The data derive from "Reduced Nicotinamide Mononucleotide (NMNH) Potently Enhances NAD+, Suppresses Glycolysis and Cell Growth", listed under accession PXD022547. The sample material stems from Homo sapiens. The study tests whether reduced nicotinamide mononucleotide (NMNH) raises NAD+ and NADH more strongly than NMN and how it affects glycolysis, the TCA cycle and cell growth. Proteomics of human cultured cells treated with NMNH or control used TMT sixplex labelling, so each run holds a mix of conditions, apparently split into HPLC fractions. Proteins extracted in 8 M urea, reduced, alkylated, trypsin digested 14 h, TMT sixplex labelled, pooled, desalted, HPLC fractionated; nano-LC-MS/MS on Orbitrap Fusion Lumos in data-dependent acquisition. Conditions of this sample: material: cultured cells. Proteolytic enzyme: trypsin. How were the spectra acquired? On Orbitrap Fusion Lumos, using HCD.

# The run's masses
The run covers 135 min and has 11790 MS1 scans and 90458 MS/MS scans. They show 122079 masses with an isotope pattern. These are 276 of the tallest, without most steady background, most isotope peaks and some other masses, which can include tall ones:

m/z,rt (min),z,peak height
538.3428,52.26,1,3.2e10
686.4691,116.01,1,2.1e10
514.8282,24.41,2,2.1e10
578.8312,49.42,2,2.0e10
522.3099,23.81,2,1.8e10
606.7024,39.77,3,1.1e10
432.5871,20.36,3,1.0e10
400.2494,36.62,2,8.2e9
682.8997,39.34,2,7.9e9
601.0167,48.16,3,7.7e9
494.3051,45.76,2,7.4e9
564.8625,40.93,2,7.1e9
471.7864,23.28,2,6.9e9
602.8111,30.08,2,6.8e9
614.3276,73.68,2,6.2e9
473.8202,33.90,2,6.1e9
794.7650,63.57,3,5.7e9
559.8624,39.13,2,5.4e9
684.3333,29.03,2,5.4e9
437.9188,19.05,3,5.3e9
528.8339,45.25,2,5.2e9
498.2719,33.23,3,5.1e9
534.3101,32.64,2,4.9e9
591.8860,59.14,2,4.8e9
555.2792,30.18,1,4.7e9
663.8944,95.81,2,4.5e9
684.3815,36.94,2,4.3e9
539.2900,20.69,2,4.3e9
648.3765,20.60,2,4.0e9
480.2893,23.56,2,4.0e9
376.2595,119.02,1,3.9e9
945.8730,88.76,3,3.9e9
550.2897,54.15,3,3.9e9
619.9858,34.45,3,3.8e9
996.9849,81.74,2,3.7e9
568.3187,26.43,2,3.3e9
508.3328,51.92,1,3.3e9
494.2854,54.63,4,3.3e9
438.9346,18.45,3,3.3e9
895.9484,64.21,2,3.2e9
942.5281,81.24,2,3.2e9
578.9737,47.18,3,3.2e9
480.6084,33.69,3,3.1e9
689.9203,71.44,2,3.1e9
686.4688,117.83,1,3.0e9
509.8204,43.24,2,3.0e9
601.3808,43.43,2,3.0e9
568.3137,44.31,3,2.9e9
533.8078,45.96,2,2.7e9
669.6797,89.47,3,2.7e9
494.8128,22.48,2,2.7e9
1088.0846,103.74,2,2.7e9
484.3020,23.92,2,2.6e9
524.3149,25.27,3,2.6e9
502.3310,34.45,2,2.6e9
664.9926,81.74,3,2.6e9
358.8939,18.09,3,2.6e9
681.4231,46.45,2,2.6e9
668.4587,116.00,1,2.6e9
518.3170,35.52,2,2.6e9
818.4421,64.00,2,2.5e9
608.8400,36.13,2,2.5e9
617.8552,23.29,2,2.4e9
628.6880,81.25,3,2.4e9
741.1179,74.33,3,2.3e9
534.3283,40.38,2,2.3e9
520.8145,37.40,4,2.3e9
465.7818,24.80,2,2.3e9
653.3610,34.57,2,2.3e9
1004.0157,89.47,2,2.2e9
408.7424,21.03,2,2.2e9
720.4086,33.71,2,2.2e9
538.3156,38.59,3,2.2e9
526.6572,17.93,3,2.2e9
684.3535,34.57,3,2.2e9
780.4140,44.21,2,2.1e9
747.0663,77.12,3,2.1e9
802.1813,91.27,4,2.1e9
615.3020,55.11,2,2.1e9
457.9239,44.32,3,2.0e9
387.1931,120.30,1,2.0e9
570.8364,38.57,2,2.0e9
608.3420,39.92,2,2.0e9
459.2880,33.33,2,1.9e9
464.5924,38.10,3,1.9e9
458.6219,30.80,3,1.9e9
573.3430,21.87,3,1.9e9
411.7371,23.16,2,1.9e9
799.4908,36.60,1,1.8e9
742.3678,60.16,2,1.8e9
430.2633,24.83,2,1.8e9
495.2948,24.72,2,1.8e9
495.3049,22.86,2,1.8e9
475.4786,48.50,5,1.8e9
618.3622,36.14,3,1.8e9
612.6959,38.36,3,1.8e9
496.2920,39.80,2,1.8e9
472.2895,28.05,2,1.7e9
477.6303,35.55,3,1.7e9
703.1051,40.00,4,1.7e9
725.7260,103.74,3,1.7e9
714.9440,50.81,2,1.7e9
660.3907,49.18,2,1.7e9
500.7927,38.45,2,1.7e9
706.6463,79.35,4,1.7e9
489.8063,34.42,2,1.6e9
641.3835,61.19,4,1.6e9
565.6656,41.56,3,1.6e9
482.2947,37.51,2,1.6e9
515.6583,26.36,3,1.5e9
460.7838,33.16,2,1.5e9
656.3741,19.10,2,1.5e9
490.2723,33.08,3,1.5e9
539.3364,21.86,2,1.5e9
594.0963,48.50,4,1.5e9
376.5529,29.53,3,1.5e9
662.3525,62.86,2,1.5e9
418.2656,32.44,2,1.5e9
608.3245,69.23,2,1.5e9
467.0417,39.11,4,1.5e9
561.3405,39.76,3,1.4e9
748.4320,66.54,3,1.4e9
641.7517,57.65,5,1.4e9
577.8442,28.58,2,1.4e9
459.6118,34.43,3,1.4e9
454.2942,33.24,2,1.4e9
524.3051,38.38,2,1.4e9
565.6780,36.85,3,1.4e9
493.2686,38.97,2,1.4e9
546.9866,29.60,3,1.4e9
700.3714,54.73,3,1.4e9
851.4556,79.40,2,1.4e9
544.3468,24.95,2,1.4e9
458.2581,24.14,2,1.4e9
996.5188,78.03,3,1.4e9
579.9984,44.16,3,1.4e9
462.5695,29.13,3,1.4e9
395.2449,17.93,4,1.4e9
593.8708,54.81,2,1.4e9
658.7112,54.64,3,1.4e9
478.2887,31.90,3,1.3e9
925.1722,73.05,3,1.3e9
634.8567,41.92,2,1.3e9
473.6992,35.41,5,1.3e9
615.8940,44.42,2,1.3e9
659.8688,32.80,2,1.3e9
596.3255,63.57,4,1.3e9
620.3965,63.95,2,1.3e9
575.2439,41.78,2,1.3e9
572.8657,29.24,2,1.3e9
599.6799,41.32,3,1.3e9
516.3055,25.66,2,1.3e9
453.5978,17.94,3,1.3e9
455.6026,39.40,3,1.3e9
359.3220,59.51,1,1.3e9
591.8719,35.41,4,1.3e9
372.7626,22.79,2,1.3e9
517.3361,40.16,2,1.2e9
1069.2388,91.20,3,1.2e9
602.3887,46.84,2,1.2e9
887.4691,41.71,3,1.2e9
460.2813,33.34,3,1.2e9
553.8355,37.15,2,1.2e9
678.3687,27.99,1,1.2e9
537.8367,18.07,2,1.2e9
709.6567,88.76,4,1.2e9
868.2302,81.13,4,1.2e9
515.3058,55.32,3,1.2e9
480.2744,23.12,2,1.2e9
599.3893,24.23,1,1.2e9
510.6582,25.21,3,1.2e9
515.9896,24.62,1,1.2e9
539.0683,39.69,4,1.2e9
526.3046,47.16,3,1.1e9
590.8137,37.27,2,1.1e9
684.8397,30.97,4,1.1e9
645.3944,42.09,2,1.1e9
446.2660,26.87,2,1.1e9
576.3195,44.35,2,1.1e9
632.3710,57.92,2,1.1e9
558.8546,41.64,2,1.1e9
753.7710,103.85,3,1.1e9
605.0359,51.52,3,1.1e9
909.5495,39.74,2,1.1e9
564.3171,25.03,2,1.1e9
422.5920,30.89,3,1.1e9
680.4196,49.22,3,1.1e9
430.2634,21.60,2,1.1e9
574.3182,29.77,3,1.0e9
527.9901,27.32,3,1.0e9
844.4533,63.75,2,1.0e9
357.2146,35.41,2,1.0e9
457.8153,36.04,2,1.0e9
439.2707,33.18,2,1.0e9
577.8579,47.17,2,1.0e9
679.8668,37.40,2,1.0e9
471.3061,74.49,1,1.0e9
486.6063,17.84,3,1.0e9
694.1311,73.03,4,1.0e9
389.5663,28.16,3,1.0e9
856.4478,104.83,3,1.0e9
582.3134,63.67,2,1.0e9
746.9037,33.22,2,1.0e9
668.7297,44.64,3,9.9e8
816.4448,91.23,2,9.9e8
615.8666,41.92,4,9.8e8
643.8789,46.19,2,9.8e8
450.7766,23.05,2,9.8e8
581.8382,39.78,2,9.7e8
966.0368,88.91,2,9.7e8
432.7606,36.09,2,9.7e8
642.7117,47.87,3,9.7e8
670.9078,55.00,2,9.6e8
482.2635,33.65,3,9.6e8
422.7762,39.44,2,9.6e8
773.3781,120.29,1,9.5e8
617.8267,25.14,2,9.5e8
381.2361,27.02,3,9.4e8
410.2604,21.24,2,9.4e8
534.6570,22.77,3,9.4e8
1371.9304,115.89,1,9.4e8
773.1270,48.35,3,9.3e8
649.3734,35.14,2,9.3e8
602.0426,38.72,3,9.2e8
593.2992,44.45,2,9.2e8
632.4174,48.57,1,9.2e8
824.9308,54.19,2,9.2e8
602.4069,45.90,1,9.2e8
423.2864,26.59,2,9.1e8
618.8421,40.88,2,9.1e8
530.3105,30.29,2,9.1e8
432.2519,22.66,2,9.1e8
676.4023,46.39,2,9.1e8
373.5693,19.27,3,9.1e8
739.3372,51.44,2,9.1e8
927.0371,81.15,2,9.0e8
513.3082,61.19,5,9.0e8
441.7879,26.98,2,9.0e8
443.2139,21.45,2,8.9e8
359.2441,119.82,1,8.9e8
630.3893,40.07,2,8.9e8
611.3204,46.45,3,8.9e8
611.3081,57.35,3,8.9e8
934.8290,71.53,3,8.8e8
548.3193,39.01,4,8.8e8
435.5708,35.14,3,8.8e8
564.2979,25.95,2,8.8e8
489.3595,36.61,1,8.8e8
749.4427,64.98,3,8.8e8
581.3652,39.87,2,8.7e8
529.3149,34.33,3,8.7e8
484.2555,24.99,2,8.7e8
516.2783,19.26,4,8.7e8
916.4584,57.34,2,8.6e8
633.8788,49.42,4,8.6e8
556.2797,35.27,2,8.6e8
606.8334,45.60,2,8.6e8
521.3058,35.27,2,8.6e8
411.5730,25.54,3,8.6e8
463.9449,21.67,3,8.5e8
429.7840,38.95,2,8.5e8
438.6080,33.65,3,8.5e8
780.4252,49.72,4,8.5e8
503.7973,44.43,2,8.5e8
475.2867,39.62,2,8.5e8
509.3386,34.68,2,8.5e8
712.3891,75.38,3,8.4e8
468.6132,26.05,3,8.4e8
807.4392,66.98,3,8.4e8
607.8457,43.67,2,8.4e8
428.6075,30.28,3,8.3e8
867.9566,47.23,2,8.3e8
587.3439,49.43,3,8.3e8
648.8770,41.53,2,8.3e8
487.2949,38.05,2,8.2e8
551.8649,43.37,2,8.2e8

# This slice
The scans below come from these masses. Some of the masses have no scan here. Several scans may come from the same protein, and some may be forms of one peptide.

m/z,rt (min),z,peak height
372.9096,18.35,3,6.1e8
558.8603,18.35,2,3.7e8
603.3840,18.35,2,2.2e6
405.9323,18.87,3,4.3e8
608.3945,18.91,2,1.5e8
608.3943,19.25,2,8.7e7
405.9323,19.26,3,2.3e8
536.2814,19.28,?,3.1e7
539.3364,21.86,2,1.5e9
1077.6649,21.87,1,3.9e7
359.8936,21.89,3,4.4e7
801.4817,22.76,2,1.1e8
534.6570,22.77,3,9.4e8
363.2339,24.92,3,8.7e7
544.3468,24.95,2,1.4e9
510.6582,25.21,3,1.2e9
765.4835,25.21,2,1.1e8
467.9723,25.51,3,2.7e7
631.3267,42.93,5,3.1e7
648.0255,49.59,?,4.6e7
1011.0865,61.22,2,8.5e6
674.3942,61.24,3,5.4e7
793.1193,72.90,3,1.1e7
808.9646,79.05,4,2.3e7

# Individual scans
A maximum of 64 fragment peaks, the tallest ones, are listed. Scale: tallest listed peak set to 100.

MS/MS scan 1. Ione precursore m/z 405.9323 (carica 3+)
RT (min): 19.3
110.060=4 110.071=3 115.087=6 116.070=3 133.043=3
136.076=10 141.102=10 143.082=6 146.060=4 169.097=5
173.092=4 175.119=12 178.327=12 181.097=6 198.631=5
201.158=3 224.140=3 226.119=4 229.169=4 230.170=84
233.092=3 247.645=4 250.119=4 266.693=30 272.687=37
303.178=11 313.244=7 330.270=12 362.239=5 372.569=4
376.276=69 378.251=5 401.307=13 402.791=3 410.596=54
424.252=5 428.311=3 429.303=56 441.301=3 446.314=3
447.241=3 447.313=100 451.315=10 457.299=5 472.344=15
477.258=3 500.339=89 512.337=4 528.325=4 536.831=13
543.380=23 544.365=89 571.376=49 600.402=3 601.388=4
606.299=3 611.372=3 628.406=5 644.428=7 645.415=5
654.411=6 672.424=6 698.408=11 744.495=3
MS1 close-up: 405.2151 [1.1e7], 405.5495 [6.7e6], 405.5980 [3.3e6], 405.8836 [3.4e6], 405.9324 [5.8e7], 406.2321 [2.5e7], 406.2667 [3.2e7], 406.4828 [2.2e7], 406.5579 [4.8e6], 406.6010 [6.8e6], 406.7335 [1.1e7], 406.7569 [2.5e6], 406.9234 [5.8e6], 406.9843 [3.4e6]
ID: K(+229.16)AAATPAK(+229.16) (good)
Ions assigned: internal AA-CO at 115.09 | internal PA-CO at 141.10 | internal AA at 143.08 | internal PA at 169.10 | internal AT at 173.09 | intact tag at 230.17 | y3++ at 272.69 | a1 at 330.27 | y1 at 376.28 | a2 at 401.31 | b2 at 429.30 | y2 at 447.31 | a3 at 472.34 | b3 at 500.34 | a4 at 543.38 | y3 at 544.37 | b4 at 571.38 | a5 at 644.43 | y4 at 645.42 | b5-H2O at 654.41 | b5 at 672.42

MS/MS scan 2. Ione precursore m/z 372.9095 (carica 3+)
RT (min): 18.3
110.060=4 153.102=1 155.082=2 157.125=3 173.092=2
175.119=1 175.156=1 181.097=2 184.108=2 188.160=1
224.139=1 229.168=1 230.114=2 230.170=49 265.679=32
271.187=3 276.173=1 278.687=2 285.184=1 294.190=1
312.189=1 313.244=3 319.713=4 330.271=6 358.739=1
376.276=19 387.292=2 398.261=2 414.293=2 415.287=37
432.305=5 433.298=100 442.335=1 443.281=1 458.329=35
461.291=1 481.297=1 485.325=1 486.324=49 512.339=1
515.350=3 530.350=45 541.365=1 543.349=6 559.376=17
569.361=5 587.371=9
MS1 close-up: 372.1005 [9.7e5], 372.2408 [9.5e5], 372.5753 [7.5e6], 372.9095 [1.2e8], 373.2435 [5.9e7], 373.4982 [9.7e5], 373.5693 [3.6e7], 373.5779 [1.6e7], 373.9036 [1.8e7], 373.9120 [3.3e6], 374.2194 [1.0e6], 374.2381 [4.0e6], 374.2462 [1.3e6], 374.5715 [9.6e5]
ID: K(+229.16)GATPGK(+229.16) (fair)
Ions assigned: internal PG at 155.08 | internal AT at 173.09 | internal GAT at 230.11 | intact tag at 230.17 | y3++ at 265.68 | b4-H2O++ at 285.18 | b4++ at 294.19 | a1 at 330.27 | y1 at 376.28 | a2 at 387.29 | b2-NH3 at 398.26 | b2 at 415.29 | y2 at 433.30 | a3 at 458.33 | b3 at 486.32 | y3-H2O at 512.34 | y3 at 530.35 | a4 at 559.38 | b4-H2O at 569.36 | b4 at 587.37

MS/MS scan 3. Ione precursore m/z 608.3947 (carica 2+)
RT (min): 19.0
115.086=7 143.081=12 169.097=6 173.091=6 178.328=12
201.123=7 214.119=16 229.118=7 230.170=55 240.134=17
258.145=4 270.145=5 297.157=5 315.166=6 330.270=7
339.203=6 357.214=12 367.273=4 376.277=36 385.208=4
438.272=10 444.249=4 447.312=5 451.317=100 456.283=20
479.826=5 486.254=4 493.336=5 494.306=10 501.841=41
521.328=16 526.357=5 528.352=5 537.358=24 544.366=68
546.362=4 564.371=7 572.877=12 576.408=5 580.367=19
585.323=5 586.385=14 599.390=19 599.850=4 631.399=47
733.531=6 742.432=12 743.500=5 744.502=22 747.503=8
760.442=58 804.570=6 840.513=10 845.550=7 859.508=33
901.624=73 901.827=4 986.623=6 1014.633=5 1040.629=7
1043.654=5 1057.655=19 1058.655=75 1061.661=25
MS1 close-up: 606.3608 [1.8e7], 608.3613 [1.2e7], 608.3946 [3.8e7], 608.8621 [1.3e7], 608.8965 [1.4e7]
ID: AAATPAK(+229.16)K(+229.16) (firm)
Ions assigned: a2 at 115.09 | b2 at 143.08 | b3 at 214.12 | intact tag at 230.17 | internal ATP at 270.15 | b4-H2O at 297.16 | b4 at 315.17 | y1 at 376.28 | y4++ at 451.32 | y5++ at 501.84 | internal PAK(+229.16) at 526.36 | y6-H2O++ at 528.35 | y6++ at 537.36 | y7++ at 572.88 | precursor-H2O++ at 599.39 | y2 at 733.53 | y3 at 804.57 | b7 at 840.51 | y4 at 901.62

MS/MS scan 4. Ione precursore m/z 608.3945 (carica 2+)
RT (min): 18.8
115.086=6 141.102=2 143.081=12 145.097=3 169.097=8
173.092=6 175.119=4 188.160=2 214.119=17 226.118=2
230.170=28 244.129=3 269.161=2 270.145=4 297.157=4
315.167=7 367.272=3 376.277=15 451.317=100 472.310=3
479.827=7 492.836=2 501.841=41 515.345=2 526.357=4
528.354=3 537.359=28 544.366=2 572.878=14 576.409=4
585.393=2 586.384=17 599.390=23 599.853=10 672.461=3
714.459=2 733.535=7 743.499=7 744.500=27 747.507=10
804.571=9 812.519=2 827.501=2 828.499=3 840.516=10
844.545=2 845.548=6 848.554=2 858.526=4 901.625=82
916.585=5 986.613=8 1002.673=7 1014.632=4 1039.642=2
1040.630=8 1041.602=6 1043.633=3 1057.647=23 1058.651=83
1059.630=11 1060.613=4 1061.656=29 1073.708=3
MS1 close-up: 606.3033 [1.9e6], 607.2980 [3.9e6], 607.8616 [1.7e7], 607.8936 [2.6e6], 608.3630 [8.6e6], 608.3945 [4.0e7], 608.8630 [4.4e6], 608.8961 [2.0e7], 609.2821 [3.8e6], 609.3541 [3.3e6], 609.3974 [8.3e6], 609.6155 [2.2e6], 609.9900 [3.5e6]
The same precursor as scan 3 and at about the same time. Shared peaks include that scan's y1, y2, y3, y4, y4++, y5++, y6++ and y7++.
ID: AAATPAK(+229.16)K(+229.16) (firm)
Ions assigned: a2 at 115.09 | internal PA-CO at 141.10 | b2 at 143.08 | internal AT-CO at 145.10 | internal PA at 169.10 | internal AT at 173.09 | b3 at 214.12 | internal AAT-H2O at 226.12 | intact tag at 230.17 | internal AAT at 244.13 | internal ATP at 270.15 | b4-H2O at 297.16 | b4 at 315.17 | y1 at 376.28 | y4++ at 451.32 | y5-H2O++ at 492.84 | y5++ at 501.84 | internal PAK(+229.16) at 526.36 | y6-H2O++ at 528.35 | y6++ at 537.36 | y7++ at 572.88 | precursor-H2O++ at 599.39 | y2 at 733.54 | y3 at 804.57 | a7 at 812.52 | b7 at 840.52 | y4 at 901.63 | y5 at 1002.67 | y6 at 1073.71

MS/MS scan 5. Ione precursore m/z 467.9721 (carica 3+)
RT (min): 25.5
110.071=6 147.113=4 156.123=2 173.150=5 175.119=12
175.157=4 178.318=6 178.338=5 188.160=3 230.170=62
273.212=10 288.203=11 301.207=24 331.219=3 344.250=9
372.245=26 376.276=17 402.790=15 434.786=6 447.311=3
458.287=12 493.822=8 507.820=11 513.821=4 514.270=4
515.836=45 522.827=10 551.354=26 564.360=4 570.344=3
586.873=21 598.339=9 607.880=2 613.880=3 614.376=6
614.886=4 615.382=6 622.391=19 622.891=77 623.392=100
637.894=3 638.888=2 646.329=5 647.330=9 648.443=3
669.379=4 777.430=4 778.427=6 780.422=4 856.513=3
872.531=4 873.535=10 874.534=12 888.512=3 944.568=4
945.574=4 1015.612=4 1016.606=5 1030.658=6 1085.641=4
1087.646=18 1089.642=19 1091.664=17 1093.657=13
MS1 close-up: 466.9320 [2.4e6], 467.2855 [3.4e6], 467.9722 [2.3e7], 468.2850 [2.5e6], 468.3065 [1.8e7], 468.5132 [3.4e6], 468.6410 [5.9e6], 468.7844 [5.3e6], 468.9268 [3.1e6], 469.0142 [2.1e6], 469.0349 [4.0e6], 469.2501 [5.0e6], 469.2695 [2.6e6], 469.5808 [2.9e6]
ID: (+229.16)-AAPEAK(+229.16)K(+229.16) (good)
Ions assigned: intact tag at 230.17 | a1 at 273.21 | b1 at 301.21 | a2 at 344.25 | b2 at 372.25 | y1 at 376.28 | y3++ at 402.79 | b6++ at 513.82 | y5++ at 515.84 | y6++ at 551.35 | a4 at 570.34 | b4 at 598.34 | b5 at 669.38 | y5 at 1030.66

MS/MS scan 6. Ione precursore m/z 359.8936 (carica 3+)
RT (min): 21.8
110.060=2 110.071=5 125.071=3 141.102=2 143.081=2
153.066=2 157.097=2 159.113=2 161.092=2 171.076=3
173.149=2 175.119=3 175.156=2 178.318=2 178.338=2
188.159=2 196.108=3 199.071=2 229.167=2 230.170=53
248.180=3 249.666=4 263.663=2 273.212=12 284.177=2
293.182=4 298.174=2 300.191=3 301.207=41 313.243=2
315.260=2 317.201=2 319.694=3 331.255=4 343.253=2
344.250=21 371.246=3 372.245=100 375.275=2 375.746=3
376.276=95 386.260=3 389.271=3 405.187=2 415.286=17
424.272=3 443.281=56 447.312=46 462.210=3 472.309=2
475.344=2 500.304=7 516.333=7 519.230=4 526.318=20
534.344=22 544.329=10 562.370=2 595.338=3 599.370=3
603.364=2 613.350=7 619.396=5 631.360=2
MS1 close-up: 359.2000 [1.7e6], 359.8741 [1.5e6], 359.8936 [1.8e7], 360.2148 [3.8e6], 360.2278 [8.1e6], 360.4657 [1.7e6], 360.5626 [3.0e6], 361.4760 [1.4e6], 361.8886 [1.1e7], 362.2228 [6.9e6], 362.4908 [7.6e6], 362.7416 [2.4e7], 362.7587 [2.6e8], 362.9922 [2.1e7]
ID: (+229.16)-AAATSAK(+229.16) (firm)
Ions assigned: internal AA at 143.08 | intact tag at 230.17 | a1 at 273.21 | b1 at 301.21 | a2 at 344.25 | b2 at 372.25 | y1 at 376.28 | a3 at 415.29 | b3 at 443.28 | y2 at 447.31 | y3-H2O at 516.33 | b4-H2O at 526.32 | y3 at 534.34 | b4 at 544.33 | a5 at 603.36 | b5-H2O at 613.35 | b5 at 631.36

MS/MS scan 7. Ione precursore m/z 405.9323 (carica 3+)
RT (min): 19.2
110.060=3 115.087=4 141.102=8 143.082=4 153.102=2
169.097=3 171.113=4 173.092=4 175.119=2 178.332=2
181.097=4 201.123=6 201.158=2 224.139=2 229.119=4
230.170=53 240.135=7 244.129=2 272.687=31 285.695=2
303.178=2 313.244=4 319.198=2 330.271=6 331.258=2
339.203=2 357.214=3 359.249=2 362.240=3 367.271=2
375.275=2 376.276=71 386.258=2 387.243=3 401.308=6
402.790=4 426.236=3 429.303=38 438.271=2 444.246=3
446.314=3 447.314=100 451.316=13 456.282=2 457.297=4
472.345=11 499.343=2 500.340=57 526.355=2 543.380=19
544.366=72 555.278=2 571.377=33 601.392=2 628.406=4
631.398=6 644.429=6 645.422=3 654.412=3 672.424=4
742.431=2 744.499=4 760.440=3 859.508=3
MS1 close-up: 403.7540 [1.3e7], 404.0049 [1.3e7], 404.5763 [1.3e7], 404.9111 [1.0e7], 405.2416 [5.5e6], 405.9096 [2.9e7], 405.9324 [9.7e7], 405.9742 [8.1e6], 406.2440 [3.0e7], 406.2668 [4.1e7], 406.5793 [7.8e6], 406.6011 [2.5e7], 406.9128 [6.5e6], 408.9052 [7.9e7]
The same precursor as scan 1 and at about the same time. The peaks in common include scan 1's b2, b3, b4, b5, y1, y2, y3 and y3++.
ID: K(+229.16)AAATPAK(+229.16) (good)
Ions assigned: internal AA-CO at 115.09 | internal PA-CO at 141.10 | internal AA at 143.08 | internal PA at 169.10 | internal AT at 173.09 | intact tag at 230.17 | internal AAT at 244.13 | y3++ at 272.69 | a1 at 330.27 | y1-NH3 at 359.25 | y1 at 376.28 | a2 at 401.31 | b2 at 429.30 | y2 at 447.31 | a3 at 472.35 | b3 at 500.34 | y3-H2O at 526.36 | a4 at 543.38 | y3 at 544.37 | b4 at 571.38 | a5 at 644.43 | b5-H2O at 654.41 | b5 at 672.42

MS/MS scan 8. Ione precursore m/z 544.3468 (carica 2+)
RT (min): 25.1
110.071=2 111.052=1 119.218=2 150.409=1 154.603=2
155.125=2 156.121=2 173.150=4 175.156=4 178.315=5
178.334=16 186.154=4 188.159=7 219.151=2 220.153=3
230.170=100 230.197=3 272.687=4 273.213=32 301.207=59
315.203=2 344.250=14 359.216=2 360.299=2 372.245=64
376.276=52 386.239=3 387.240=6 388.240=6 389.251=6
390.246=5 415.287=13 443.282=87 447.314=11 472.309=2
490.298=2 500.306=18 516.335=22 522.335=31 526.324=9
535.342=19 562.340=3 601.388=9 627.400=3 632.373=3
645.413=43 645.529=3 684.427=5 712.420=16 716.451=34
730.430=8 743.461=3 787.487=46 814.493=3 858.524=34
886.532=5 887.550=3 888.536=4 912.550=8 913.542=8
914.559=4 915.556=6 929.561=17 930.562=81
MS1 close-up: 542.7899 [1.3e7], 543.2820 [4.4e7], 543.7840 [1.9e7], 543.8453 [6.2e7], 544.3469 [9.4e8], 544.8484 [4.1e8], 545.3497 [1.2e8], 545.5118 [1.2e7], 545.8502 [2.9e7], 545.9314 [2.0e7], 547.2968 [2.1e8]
Relative to scan 1, this peptide measures about 128.10 Da lighter. Shared peaks include that scan's y1, y2 and y4. Shifted by that mass: that scan's b2 to 301.21 (b1 here), b3 to 372.25 (b2 here), b4 to 443.28 (b3 here).
ID: (+229.16)-AAATPAK(+229.16) (good)
Ions assigned: intact tag at 230.17 | a1 at 273.21 | b1 at 301.21 | a2 at 344.25 | b2 at 372.25 | y1 at 376.28 | a3 at 415.29 | b3 at 443.28 | y2 at 447.31 | b4-H2O at 526.32 | precursor-H2O++ at 535.34 | y4-H2O at 627.40 | y4 at 645.41 | a6 at 684.43 | b6 at 712.42 | y5 at 716.45 | y6 at 787.49

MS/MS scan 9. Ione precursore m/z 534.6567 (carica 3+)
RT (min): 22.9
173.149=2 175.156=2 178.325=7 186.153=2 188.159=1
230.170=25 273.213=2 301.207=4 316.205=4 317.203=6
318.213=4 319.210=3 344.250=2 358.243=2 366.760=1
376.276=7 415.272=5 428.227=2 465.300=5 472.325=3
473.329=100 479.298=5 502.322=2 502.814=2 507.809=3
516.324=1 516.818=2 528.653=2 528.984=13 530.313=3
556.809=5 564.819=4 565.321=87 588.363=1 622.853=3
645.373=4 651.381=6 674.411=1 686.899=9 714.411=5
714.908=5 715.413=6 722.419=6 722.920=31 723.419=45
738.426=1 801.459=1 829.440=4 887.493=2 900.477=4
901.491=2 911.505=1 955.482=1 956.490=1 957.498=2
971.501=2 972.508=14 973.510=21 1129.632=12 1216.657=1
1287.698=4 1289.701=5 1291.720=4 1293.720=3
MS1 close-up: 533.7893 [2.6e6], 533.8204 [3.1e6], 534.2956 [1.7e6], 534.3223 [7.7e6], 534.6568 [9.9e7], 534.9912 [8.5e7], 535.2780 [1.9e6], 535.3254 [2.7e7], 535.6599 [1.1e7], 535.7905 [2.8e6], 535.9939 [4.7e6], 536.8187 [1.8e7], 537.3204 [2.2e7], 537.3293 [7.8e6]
ID: (+229.16)-AGK(+229.16)NQGDPK(+229.16) (firm)
Ions assigned: intact tag at 230.17 | a1 at 273.21 | b1 at 301.21 | b3++ at 358.24 | y1 at 376.28 | b4++ at 415.27 | y2 at 473.33 | b5++ at 479.30 | b6++ at 507.81 | precursor-H2O+++ at 528.65 | precursor-NH3+++ at 528.98 | b7-NH3++ at 556.81 | b7++ at 565.32 | y3 at 588.36 | y4 at 645.37 | y8++ at 651.38 | y6 at 887.49 | b7 at 1129.63

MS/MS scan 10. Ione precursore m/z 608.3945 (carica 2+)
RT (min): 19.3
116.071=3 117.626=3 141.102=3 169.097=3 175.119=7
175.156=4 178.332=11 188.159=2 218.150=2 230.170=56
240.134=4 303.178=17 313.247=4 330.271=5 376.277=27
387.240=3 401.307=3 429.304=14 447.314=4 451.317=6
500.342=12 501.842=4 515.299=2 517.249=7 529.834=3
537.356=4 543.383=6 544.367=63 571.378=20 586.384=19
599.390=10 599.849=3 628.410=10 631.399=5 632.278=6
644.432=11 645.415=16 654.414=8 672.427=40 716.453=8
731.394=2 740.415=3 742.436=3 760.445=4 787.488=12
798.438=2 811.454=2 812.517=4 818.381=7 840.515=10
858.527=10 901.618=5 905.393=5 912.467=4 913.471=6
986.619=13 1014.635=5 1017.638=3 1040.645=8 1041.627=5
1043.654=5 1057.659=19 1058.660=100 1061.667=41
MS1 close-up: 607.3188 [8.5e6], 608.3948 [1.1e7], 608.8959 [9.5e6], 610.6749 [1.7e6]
The same neutral mass as scan 1, in a different charge state and at about the same time. Recurring here: scan 1's b2, b3, b4, b5, y1, y2, y3 and y4.
ID: K(+229.16)AAATPAK(+229.16) (good) or (+229.16)-KAAATPAK(+229.16) (speculative)
The doubt is over which residue is modified.
Ions assigned under the best match: intact tag at 230.17 | a1 at 330.27 | y1 at 376.28 | a2 at 401.31 | b2 at 429.30 | y2 at 447.31 | b3 at 500.34 | a4 at 543.38 | y3 at 544.37 | b4 at 571.38 | precursor-H2O++ at 599.39 | a5 at 644.43 | y4 at 645.42 | b5-H2O at 654.41 | b5 at 672.43 | y5 at 716.45 | y6 at 787.49 | a7 at 812.52 | b7 at 840.52 | y7 at 858.53

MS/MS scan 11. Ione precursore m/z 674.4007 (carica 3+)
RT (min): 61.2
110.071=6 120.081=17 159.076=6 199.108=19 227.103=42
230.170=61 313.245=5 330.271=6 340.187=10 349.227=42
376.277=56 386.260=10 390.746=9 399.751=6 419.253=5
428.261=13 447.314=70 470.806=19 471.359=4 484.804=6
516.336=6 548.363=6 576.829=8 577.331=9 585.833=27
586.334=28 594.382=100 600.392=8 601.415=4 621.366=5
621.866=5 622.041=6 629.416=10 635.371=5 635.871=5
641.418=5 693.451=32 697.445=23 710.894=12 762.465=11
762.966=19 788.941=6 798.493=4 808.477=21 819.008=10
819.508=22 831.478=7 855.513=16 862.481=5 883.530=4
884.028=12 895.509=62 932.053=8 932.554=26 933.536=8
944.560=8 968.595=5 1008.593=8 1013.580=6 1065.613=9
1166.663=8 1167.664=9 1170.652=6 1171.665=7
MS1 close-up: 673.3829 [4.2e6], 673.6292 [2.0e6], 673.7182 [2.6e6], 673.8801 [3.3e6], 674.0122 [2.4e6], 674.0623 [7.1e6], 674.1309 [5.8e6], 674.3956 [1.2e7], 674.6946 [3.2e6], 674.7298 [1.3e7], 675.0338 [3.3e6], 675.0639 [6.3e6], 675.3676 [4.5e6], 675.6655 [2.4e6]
ID: SAPELK(+229.16)TGISDVFAK(+229.16) (good)
Ions assigned: Imm-F at 120.08 | b2 at 159.08 | internal PE-CO at 199.11 | internal PE at 227.10 | intact tag at 230.17 | internal PEL at 340.19 | y1 at 376.28 | b6-H2O++ at 419.25 | b6++ at 428.26 | y2 at 447.31 | internal K(+229.16)TG at 516.34 | y3 at 594.38 | internal ELK(+229.16) at 600.39 | internal LK(+229.16)TG at 629.42 | y4 at 693.45 | internal PELK(+229.16) at 697.45 | y10++ at 762.47 | y10++ M+1 at 762.97 | internal PELK(+229.16)T at 798.49 | y5 at 808.48 | y11++ at 819.01 | b6 at 855.51 | y12++ at 883.53 | y6 at 895.51 | y13++ at 932.05 | y7 at 1008.59 | b8 at 1013.58 | y8 at 1065.61 | y9 at 1166.66 | y9 M+1 at 1167.66

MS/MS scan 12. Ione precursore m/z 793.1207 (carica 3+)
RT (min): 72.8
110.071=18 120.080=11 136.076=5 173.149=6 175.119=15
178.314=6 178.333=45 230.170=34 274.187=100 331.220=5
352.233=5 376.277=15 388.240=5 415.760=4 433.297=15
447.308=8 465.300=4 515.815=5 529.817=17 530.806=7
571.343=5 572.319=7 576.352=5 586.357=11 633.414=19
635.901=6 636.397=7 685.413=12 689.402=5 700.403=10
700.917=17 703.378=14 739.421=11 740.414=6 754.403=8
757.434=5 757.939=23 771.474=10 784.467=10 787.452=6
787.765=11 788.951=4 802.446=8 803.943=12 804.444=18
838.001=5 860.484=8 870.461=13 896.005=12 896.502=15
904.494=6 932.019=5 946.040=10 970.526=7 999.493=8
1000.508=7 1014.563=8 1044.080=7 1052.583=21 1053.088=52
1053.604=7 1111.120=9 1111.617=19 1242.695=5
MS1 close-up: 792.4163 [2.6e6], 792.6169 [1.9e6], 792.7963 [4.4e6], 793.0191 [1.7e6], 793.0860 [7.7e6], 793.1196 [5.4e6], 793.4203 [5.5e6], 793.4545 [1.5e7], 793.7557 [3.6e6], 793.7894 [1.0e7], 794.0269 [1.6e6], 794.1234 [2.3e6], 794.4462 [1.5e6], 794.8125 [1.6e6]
ID: (+229.16)-TGISDVFAK(+229.16)NDLAVVDVR (firm)
Ions assigned: Imm-F at 120.08 | y1 at 175.12 | intact tag at 230.17 | y2 at 274.19 | b1 at 331.22 | b2 at 388.24 | b9++ at 689.40 | b5 at 703.38 | y7 at 771.47 | precursor-NH3+++ at 787.45 | b6 at 802.45 | b11++ at 803.94 | b11++ M+1 at 804.44 | y13++ at 838.00 | b12++ at 860.48 | b13++ at 896.01 | b13++ M+1 at 896.50 | b16-NH3++ at 1044.08 | b16++ at 1052.58 | b16++ M+1 at 1053.09

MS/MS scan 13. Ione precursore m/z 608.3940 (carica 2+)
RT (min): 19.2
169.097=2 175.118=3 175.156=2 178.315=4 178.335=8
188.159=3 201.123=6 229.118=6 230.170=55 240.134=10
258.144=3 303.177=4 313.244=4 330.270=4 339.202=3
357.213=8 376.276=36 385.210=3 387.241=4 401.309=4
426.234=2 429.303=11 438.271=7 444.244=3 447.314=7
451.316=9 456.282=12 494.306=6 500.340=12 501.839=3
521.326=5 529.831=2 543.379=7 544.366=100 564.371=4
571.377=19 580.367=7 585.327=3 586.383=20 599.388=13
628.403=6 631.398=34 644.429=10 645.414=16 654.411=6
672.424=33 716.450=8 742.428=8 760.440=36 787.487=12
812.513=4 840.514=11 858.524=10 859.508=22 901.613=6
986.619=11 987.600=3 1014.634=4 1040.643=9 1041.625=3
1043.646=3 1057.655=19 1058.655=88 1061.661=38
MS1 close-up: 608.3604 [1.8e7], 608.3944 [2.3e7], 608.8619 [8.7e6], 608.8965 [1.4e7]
Same precursor as scan 10 and at about the same time. The peaks in common include scan 10's b7, y1, y2, y3, y4, y5, y6 and y7.
ID: K(+229.16)AAATPAK(+229.16) (good) or (+229.16)-KAAATPAK(+229.16) (speculative)
The doubt is over which residue is modified.
Ions assigned under the best match: intact tag at 230.17 | a1 at 330.27 | y1 at 376.28 | a2 at 401.31 | b2 at 429.30 | y2 at 447.31 | b3 at 500.34 | a4 at 543.38 | y3 at 544.37 | b4 at 571.38 | precursor-H2O++ at 599.39 | a5 at 644.43 | y4 at 645.41 | b5-H2O at 654.41 | b5 at 672.42 | y5 at 716.45 | y6 at 787.49 | b7 at 840.51 | y7 at 858.52

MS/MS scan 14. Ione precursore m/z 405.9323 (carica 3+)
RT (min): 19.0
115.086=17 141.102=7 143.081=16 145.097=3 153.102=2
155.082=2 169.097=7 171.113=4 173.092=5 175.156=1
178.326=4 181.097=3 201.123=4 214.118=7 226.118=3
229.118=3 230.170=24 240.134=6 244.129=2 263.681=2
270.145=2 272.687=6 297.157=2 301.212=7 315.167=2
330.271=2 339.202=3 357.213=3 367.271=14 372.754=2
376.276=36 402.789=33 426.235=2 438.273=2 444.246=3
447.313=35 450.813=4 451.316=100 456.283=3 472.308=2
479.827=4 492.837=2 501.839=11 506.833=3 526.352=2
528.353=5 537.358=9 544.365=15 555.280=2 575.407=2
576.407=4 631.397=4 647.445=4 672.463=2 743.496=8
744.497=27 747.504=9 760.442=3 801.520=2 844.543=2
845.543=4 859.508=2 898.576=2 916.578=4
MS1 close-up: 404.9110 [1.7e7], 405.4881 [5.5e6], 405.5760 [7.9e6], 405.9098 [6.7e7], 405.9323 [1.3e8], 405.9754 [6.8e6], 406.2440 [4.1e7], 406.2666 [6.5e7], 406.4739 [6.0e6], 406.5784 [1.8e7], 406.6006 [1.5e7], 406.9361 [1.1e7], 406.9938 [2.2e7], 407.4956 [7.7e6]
The same neutral mass as scan 3, in a different charge state and at about the same time. Recurring here: that scan's b2, b3, b4, y1, y4++, y5++ and y6++.
ID: AAATPAK(+229.16)K(+229.16) (firm)
Ions assigned: a2 at 115.09 | internal PA-CO at 141.10 | b2 at 143.08 | internal AT-CO at 145.10 | internal AT-H2O at 155.08 | internal PA at 169.10 | internal AT at 173.09 | b3 at 214.12 | internal AAT-H2O at 226.12 | intact tag at 230.17 | internal AAT at 244.13 | internal ATP at 270.15 | b4-H2O at 297.16 | b4 at 315.17 | y2++ at 367.27 | y1 at 376.28 | y3++ at 402.79 | y4++ at 451.32 | y5-H2O++ at 492.84 | y5++ at 501.84 | internal PAK(+229.16) at 526.35 | y6-H2O++ at 528.35 | y6++ at 537.36

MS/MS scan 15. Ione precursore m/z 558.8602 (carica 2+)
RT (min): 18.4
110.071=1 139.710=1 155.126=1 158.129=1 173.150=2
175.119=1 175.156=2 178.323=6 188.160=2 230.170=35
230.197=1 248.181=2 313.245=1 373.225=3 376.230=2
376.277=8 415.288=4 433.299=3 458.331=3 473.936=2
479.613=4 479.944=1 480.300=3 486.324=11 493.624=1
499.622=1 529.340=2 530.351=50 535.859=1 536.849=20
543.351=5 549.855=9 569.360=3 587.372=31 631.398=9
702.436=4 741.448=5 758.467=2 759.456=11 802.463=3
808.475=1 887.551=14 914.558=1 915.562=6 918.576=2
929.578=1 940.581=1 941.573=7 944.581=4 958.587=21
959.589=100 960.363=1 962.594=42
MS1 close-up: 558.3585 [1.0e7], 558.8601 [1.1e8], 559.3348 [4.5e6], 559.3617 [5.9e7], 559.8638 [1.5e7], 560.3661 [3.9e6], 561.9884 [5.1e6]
ID: K(+229.16)GATPGK(+229.16) (fair) or (+229.16)-KGATPGK(+229.16) (speculative)
The doubt is over which residue is modified.
Ions assigned under the best match: intact tag at 230.17 | y1 at 376.28 | b2 at 415.29 | y2 at 433.30 | a3 at 458.33 | b3 at 486.32 | y3 at 530.35 | precursor-H2O++ at 549.86 | b4-H2O at 569.36 | b4 at 587.37 | y4 at 631.40 | y5 at 702.44 | b6 at 741.45 | y6 at 759.46

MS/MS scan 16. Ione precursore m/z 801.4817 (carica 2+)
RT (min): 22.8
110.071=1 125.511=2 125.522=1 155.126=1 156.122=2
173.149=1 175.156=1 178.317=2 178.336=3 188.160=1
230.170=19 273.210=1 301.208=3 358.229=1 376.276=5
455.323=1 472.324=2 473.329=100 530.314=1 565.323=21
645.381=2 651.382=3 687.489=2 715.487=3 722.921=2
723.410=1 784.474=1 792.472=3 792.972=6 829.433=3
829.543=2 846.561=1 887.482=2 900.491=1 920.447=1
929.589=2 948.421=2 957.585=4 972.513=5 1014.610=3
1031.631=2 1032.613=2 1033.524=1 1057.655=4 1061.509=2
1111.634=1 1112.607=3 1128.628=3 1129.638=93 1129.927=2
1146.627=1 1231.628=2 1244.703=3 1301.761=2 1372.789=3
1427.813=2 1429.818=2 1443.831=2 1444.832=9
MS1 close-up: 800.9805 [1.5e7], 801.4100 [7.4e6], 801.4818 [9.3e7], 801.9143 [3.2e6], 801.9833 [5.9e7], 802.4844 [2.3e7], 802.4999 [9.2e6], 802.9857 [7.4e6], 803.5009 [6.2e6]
The same neutral mass as scan 9, at another charge and at about the same time. The peaks in common include that scan's b1, b7, b7++, y1, y2, y4, y6 and y8++.
ID: (+229.16)-AGK(+229.16)NQGDPK(+229.16) (firm)
Ions assigned: intact tag at 230.17 | a1 at 273.21 | b1 at 301.21 | b2 at 358.23 | y1 at 376.28 | y2 at 473.33 | b7++ at 565.32 | y4 at 645.38 | y8++ at 651.38 | a3 at 687.49 | b3 at 715.49 | precursor-H2O++ at 792.47 | precursor-NH3++ at 792.97 | y6 at 887.48 | a5 at 929.59 | b5 at 957.59 | b6 at 1014.61 | b7-H2O at 1111.63 | b7-NH3 at 1112.61 | b7 at 1129.64 | y8 at 1301.76

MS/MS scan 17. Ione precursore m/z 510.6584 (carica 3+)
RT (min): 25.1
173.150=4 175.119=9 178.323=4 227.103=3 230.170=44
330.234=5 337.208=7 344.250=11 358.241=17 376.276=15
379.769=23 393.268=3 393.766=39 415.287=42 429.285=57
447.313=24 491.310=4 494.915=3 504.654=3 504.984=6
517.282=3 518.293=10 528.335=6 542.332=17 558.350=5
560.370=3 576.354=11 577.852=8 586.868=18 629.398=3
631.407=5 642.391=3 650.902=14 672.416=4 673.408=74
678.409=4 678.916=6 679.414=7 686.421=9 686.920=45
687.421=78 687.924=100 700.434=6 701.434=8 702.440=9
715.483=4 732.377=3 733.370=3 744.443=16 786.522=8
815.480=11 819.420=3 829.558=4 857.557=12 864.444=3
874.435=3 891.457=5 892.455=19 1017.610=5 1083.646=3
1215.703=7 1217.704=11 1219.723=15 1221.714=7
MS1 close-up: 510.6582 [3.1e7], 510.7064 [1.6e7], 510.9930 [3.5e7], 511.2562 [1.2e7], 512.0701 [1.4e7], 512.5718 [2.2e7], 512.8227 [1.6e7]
ID: (+229.16)-QK(+229.16)AAPEAK(+229.16) (firm)
Ions assigned: intact tag at 230.17 | a1 at 330.23 | y4++ at 337.21 | b2++ at 358.24 | y1 at 376.28 | b3++ at 393.77 | b4++ at 429.29 | y2 at 447.31 | precursor-H2O+++ at 504.65 | precursor-NH3+++ at 504.98 | b6++ at 542.33 | y3-H2O at 558.35 | y3 at 576.35 | b7++ at 577.85 | y7++ at 586.87 | y4 at 673.41 | b2 at 715.48 | y5 at 744.44 | b3 at 786.52 | y6 at 815.48 | b4 at 857.56 | b6 at 1083.65

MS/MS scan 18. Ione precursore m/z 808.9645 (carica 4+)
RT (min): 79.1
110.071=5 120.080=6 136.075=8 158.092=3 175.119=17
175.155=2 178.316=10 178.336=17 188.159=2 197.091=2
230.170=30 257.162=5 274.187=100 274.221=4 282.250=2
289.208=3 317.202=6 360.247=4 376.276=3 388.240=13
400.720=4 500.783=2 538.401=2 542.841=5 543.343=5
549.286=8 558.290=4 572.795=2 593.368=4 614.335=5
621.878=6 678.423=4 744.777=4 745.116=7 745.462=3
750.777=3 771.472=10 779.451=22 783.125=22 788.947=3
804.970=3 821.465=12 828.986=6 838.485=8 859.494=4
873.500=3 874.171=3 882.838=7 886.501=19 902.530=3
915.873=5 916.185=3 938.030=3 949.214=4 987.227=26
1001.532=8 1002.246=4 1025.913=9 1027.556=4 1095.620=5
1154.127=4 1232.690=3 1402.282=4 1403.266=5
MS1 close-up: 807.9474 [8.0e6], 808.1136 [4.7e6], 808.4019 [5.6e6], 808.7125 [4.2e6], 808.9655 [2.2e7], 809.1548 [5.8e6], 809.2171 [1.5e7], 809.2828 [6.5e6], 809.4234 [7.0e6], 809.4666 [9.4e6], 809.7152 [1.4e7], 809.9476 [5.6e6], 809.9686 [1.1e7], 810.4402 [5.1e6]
Compared with scan 12, the neutral mass is about 855.49 Da heavier. Shared peaks include that scan's y1, y2 and y7.
ID: (+229.16)-SAPELK(+229.16)TGISDVFAK(+229.16)N(+0.98)DLAVVDVR (firm)
Ions assigned: Imm-F at 120.08 | y1-NH3 at 158.09 | y1 at 175.12 | intact tag at 230.17 | y2-NH3 at 257.16 | y2 at 274.19 | a1 at 289.21 | b1 at 317.20 | a2 at 360.25 | b2 at 388.24 | b6++ at 542.84 | b6++ M+1 at 543.34 | b7++ at 593.37 | b4 at 614.34 | b8++ at 621.88 | b9++ at 678.42 | b15+++ at 744.78 | b15+++ M+1 at 745.12 | y7 at 771.47 | b11++ at 779.45 | b16+++ at 783.13 | y12++ at 788.95 | b17+++ at 821.47 | b12++ at 828.99 | y13++ at 838.49 | b19+++ at 882.84 | y8 at 886.50 | b13++ at 902.53 | b20+++ at 915.87 | b14++ at 938.03 | y22+++ at 949.21 | b22+++ at 987.23 | y9 at 1001.53

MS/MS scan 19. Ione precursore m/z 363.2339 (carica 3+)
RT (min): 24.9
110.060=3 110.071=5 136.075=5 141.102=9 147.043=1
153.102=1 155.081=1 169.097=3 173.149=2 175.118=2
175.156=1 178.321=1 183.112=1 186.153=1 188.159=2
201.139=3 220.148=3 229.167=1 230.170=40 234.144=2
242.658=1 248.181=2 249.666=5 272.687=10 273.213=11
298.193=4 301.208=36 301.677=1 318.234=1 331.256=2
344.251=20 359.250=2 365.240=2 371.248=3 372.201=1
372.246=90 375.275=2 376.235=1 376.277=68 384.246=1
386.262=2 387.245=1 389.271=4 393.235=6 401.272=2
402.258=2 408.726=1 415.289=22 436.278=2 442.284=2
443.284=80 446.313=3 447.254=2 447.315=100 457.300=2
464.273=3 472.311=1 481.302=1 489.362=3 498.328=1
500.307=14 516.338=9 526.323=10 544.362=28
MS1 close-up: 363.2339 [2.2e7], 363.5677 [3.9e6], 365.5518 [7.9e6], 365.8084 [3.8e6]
The same neutral mass as scan 8, in a different charge state and at about the same time. Shared peaks include that scan's b1, b2, b3, y1 and y2.
ID: (+229.16)-AAATPAK(+229.16) (good)
Ions assigned: internal PA-CO at 141.10 | internal PA at 169.10 | intact tag at 230.17 | y3++ at 272.69 | a1 at 273.21 | b1 at 301.21 | a2 at 344.25 | y1-NH3 at 359.25 | b2 at 372.25 | y1 at 376.28 | a3 at 415.29 | b3 at 443.28 | y2 at 447.32 | b4-H2O at 526.32 | y3 at 544.36

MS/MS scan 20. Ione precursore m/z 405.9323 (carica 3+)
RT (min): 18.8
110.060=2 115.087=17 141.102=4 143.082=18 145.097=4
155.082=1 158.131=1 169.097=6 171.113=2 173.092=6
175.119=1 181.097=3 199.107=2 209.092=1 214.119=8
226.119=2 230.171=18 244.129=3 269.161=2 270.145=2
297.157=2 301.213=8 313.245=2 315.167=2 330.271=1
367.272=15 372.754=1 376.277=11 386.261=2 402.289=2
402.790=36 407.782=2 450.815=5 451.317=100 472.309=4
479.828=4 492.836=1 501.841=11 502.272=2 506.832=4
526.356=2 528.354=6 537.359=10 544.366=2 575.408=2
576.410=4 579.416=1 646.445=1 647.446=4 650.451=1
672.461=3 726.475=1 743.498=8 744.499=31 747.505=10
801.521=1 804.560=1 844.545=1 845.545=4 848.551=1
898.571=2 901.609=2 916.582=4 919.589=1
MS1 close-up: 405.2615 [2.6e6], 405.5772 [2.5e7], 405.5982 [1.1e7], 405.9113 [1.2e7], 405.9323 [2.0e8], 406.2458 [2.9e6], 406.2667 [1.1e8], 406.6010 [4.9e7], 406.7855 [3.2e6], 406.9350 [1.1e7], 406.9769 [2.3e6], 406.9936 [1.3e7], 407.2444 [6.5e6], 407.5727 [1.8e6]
Same precursor as scan 14 and at about the same time. Shared peaks include that scan's b3, b4, y1, y2++, y3++, y4++, y5++ and y6++.
ID: AAATPAK(+229.16)K(+229.16) (firm)
Ions assigned: a2 at 115.09 | internal PA-CO at 141.10 | b2 at 143.08 | internal AT-CO at 145.10 | internal AT-H2O at 155.08 | internal PA at 169.10 | internal TP-CO at 171.11 | internal AT at 173.09 | internal TP-H2O at 181.10 | internal TP at 199.11 | b3 at 214.12 | internal AAT-H2O at 226.12 | intact tag at 230.17 | internal AAT at 244.13 | internal ATP at 270.15 | b4-H2O at 297.16 | b4 at 315.17 | y2++ at 367.27 | y1 at 376.28 | y3++ at 402.79 | y4++ at 451.32 | y5-H2O++ at 492.84 | y5++ at 501.84 | internal PAK(+229.16) at 526.36 | y6-H2O++ at 528.35 | y6++ at 537.36

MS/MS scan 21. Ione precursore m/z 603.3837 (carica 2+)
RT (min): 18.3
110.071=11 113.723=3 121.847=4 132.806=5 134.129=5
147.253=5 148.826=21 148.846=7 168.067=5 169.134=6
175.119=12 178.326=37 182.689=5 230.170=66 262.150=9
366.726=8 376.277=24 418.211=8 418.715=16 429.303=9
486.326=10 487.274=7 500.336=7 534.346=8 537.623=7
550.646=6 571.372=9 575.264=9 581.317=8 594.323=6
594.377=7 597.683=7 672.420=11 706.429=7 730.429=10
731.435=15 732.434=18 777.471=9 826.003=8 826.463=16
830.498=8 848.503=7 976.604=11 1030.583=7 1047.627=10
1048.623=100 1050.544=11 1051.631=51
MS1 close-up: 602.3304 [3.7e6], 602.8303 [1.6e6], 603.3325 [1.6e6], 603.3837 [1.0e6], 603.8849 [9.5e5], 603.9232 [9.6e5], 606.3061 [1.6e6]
Against scan 6, this peptide measures about 128.09 Da heavier. The peaks in common include scan 6's y1 and y3. Moved by the same mass: that scan's b1 to 429.30 (b2 here), b2 to 500.34 (b3 here), b3 to 571.37 (b4 here), b4 to 672.42 (b5 here).
ID: K(+229.16)AAATSAK(+229.16) (tentative) or (+229.16)-KAAATSAK(+229.16) (speculative)
The doubt is over which residue is modified.
Ions assigned under the best match: intact tag at 230.17 | y1 at 376.28 | b2 at 429.30 | b3 at 500.34 | y3 at 534.35 | b4 at 571.37 | precursor-H2O++ at 594.38 | b5 at 672.42 | y5 at 706.43 | y6 at 777.47 | b7 at 830.50 | y7 at 848.50

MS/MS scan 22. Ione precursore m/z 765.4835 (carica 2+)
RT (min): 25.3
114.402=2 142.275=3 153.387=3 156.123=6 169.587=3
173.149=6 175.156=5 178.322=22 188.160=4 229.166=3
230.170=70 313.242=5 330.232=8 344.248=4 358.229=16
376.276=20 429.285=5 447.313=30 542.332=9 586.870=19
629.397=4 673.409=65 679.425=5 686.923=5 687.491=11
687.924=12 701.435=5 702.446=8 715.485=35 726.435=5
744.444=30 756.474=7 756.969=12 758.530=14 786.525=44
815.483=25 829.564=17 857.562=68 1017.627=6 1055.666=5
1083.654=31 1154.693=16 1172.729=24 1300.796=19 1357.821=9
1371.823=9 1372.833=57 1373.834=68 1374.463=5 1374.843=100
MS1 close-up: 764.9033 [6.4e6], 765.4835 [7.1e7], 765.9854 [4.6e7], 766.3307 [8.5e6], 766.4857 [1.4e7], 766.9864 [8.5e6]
Same neutral mass as scan 17, at another charge and at about the same time. The peaks in common include that scan's b6, b6++, y1, y2, y4, y5, y6 and y7++.
ID: (+229.16)-QK(+229.16)AAPEAK(+229.16) (firm)
Ions assigned: intact tag at 230.17 | a1 at 330.23 | b1 at 358.23 | y1 at 376.28 | b4++ at 429.29 | y2 at 447.31 | b6++ at 542.33 | y7++ at 586.87 | y4 at 673.41 | a2 at 687.49 | b2 at 715.49 | y5-H2O at 726.44 | y5 at 744.44 | precursor-H2O++ at 756.47 | precursor-NH3++ at 756.97 | a3 at 758.53 | b3 at 786.53 | y6 at 815.48 | a4 at 829.56 | b4 at 857.56 | a6 at 1055.67 | b6 at 1083.65 | b7 at 1154.69

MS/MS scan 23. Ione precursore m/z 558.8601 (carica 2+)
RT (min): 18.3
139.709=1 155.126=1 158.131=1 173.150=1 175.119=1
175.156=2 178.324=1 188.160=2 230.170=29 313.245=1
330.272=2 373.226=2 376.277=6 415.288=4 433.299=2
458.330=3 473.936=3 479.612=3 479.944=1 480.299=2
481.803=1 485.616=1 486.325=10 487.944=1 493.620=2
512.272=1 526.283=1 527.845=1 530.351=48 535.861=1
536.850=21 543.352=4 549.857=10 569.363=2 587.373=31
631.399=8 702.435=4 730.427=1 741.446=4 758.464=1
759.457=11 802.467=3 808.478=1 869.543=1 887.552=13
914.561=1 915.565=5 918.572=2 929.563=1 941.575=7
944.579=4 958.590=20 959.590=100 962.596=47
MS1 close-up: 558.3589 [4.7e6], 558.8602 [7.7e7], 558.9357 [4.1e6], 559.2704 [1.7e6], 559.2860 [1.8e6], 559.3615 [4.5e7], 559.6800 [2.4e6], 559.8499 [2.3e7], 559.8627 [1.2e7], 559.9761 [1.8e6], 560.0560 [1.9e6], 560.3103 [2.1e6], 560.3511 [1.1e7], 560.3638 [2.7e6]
ID: K(+229.16)GATPGK(+229.16) (fair) or (+229.16)-KGATPGK(+229.16) (speculative)
The doubt is over which residue is modified.
Ions assigned under the best match: intact tag at 230.17 | a1 at 330.27 | y1 at 376.28 | b2 at 415.29 | y2 at 433.30 | a3 at 458.33 | b3 at 486.33 | y3 at 530.35 | precursor-H2O++ at 549.86 | b4-H2O at 569.36 | b4 at 587.37 | y4 at 631.40 | y5 at 702.44 | b6 at 741.45 | y6 at 759.46

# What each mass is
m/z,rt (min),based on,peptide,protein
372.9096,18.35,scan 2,K(+229.16)GATPGK(+229.16) (uncertain),"NCL, if the peptide is right"
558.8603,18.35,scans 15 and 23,K(+229.16)GATPGK(+229.16) (site uncertain),NCL
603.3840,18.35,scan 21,K(+229.16)AAATSAK(+229.16) (uncertain),"NCL, if the peptide is right"
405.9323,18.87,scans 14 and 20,AAATPAK(+229.16)K(+229.16),NCL
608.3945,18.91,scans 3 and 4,AAATPAK(+229.16)K(+229.16),NCL
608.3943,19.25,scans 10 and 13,K(+229.16)AAATPAK(+229.16) (site uncertain),NCL
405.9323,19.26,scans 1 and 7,K(+229.16)AAATPAK(+229.16),NCL
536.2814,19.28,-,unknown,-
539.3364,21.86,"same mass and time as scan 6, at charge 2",(+229.16)-AAATSAK(+229.16),NCL
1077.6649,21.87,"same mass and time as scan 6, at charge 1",(+229.16)-AAATSAK(+229.16),NCL
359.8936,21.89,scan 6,(+229.16)-AAATSAK(+229.16),NCL
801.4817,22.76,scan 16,(+229.16)-AGK(+229.16)NQGDPK(+229.16),NCL
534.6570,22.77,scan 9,(+229.16)-AGK(+229.16)NQGDPK(+229.16),NCL
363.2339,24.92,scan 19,(+229.16)-AAATPAK(+229.16),NCL
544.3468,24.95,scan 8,(+229.16)-AAATPAK(+229.16),NCL
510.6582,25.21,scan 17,(+229.16)-QK(+229.16)AAPEAK(+229.16),NCL
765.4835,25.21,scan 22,(+229.16)-QK(+229.16)AAPEAK(+229.16),NCL
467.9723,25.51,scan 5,(+229.16)-AAPEAK(+229.16)K(+229.16),NCL
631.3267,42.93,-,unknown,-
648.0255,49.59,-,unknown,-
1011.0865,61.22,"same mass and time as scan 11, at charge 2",SAPELK(+229.16)TGISDVFAK(+229.16),NCL
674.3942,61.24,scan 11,SAPELK(+229.16)TGISDVFAK(+229.16),NCL
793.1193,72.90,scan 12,(+229.16)-TGISDVFAK(+229.16)NDLAVVDVR,NCL
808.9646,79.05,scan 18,(+229.16)-SAPELK(+229.16)TGISDVFAK(+229.16)N(+0.98)DLAVVDVR,NCL

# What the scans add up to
- Scans 1, 3, 4, 5, 6, 7, 8, 9, 10, 11, 12, 13, 14, 15, 16, 17, 18, 19, 20, 22 and 23: 11 peptides of Nucleolin (NCL, P19338). These scans cover residues 7-15, 56-62, 88-96, 110-116, 287-295 and 319-342 of its 710 residues. Scans 2 and 21 may belong here too.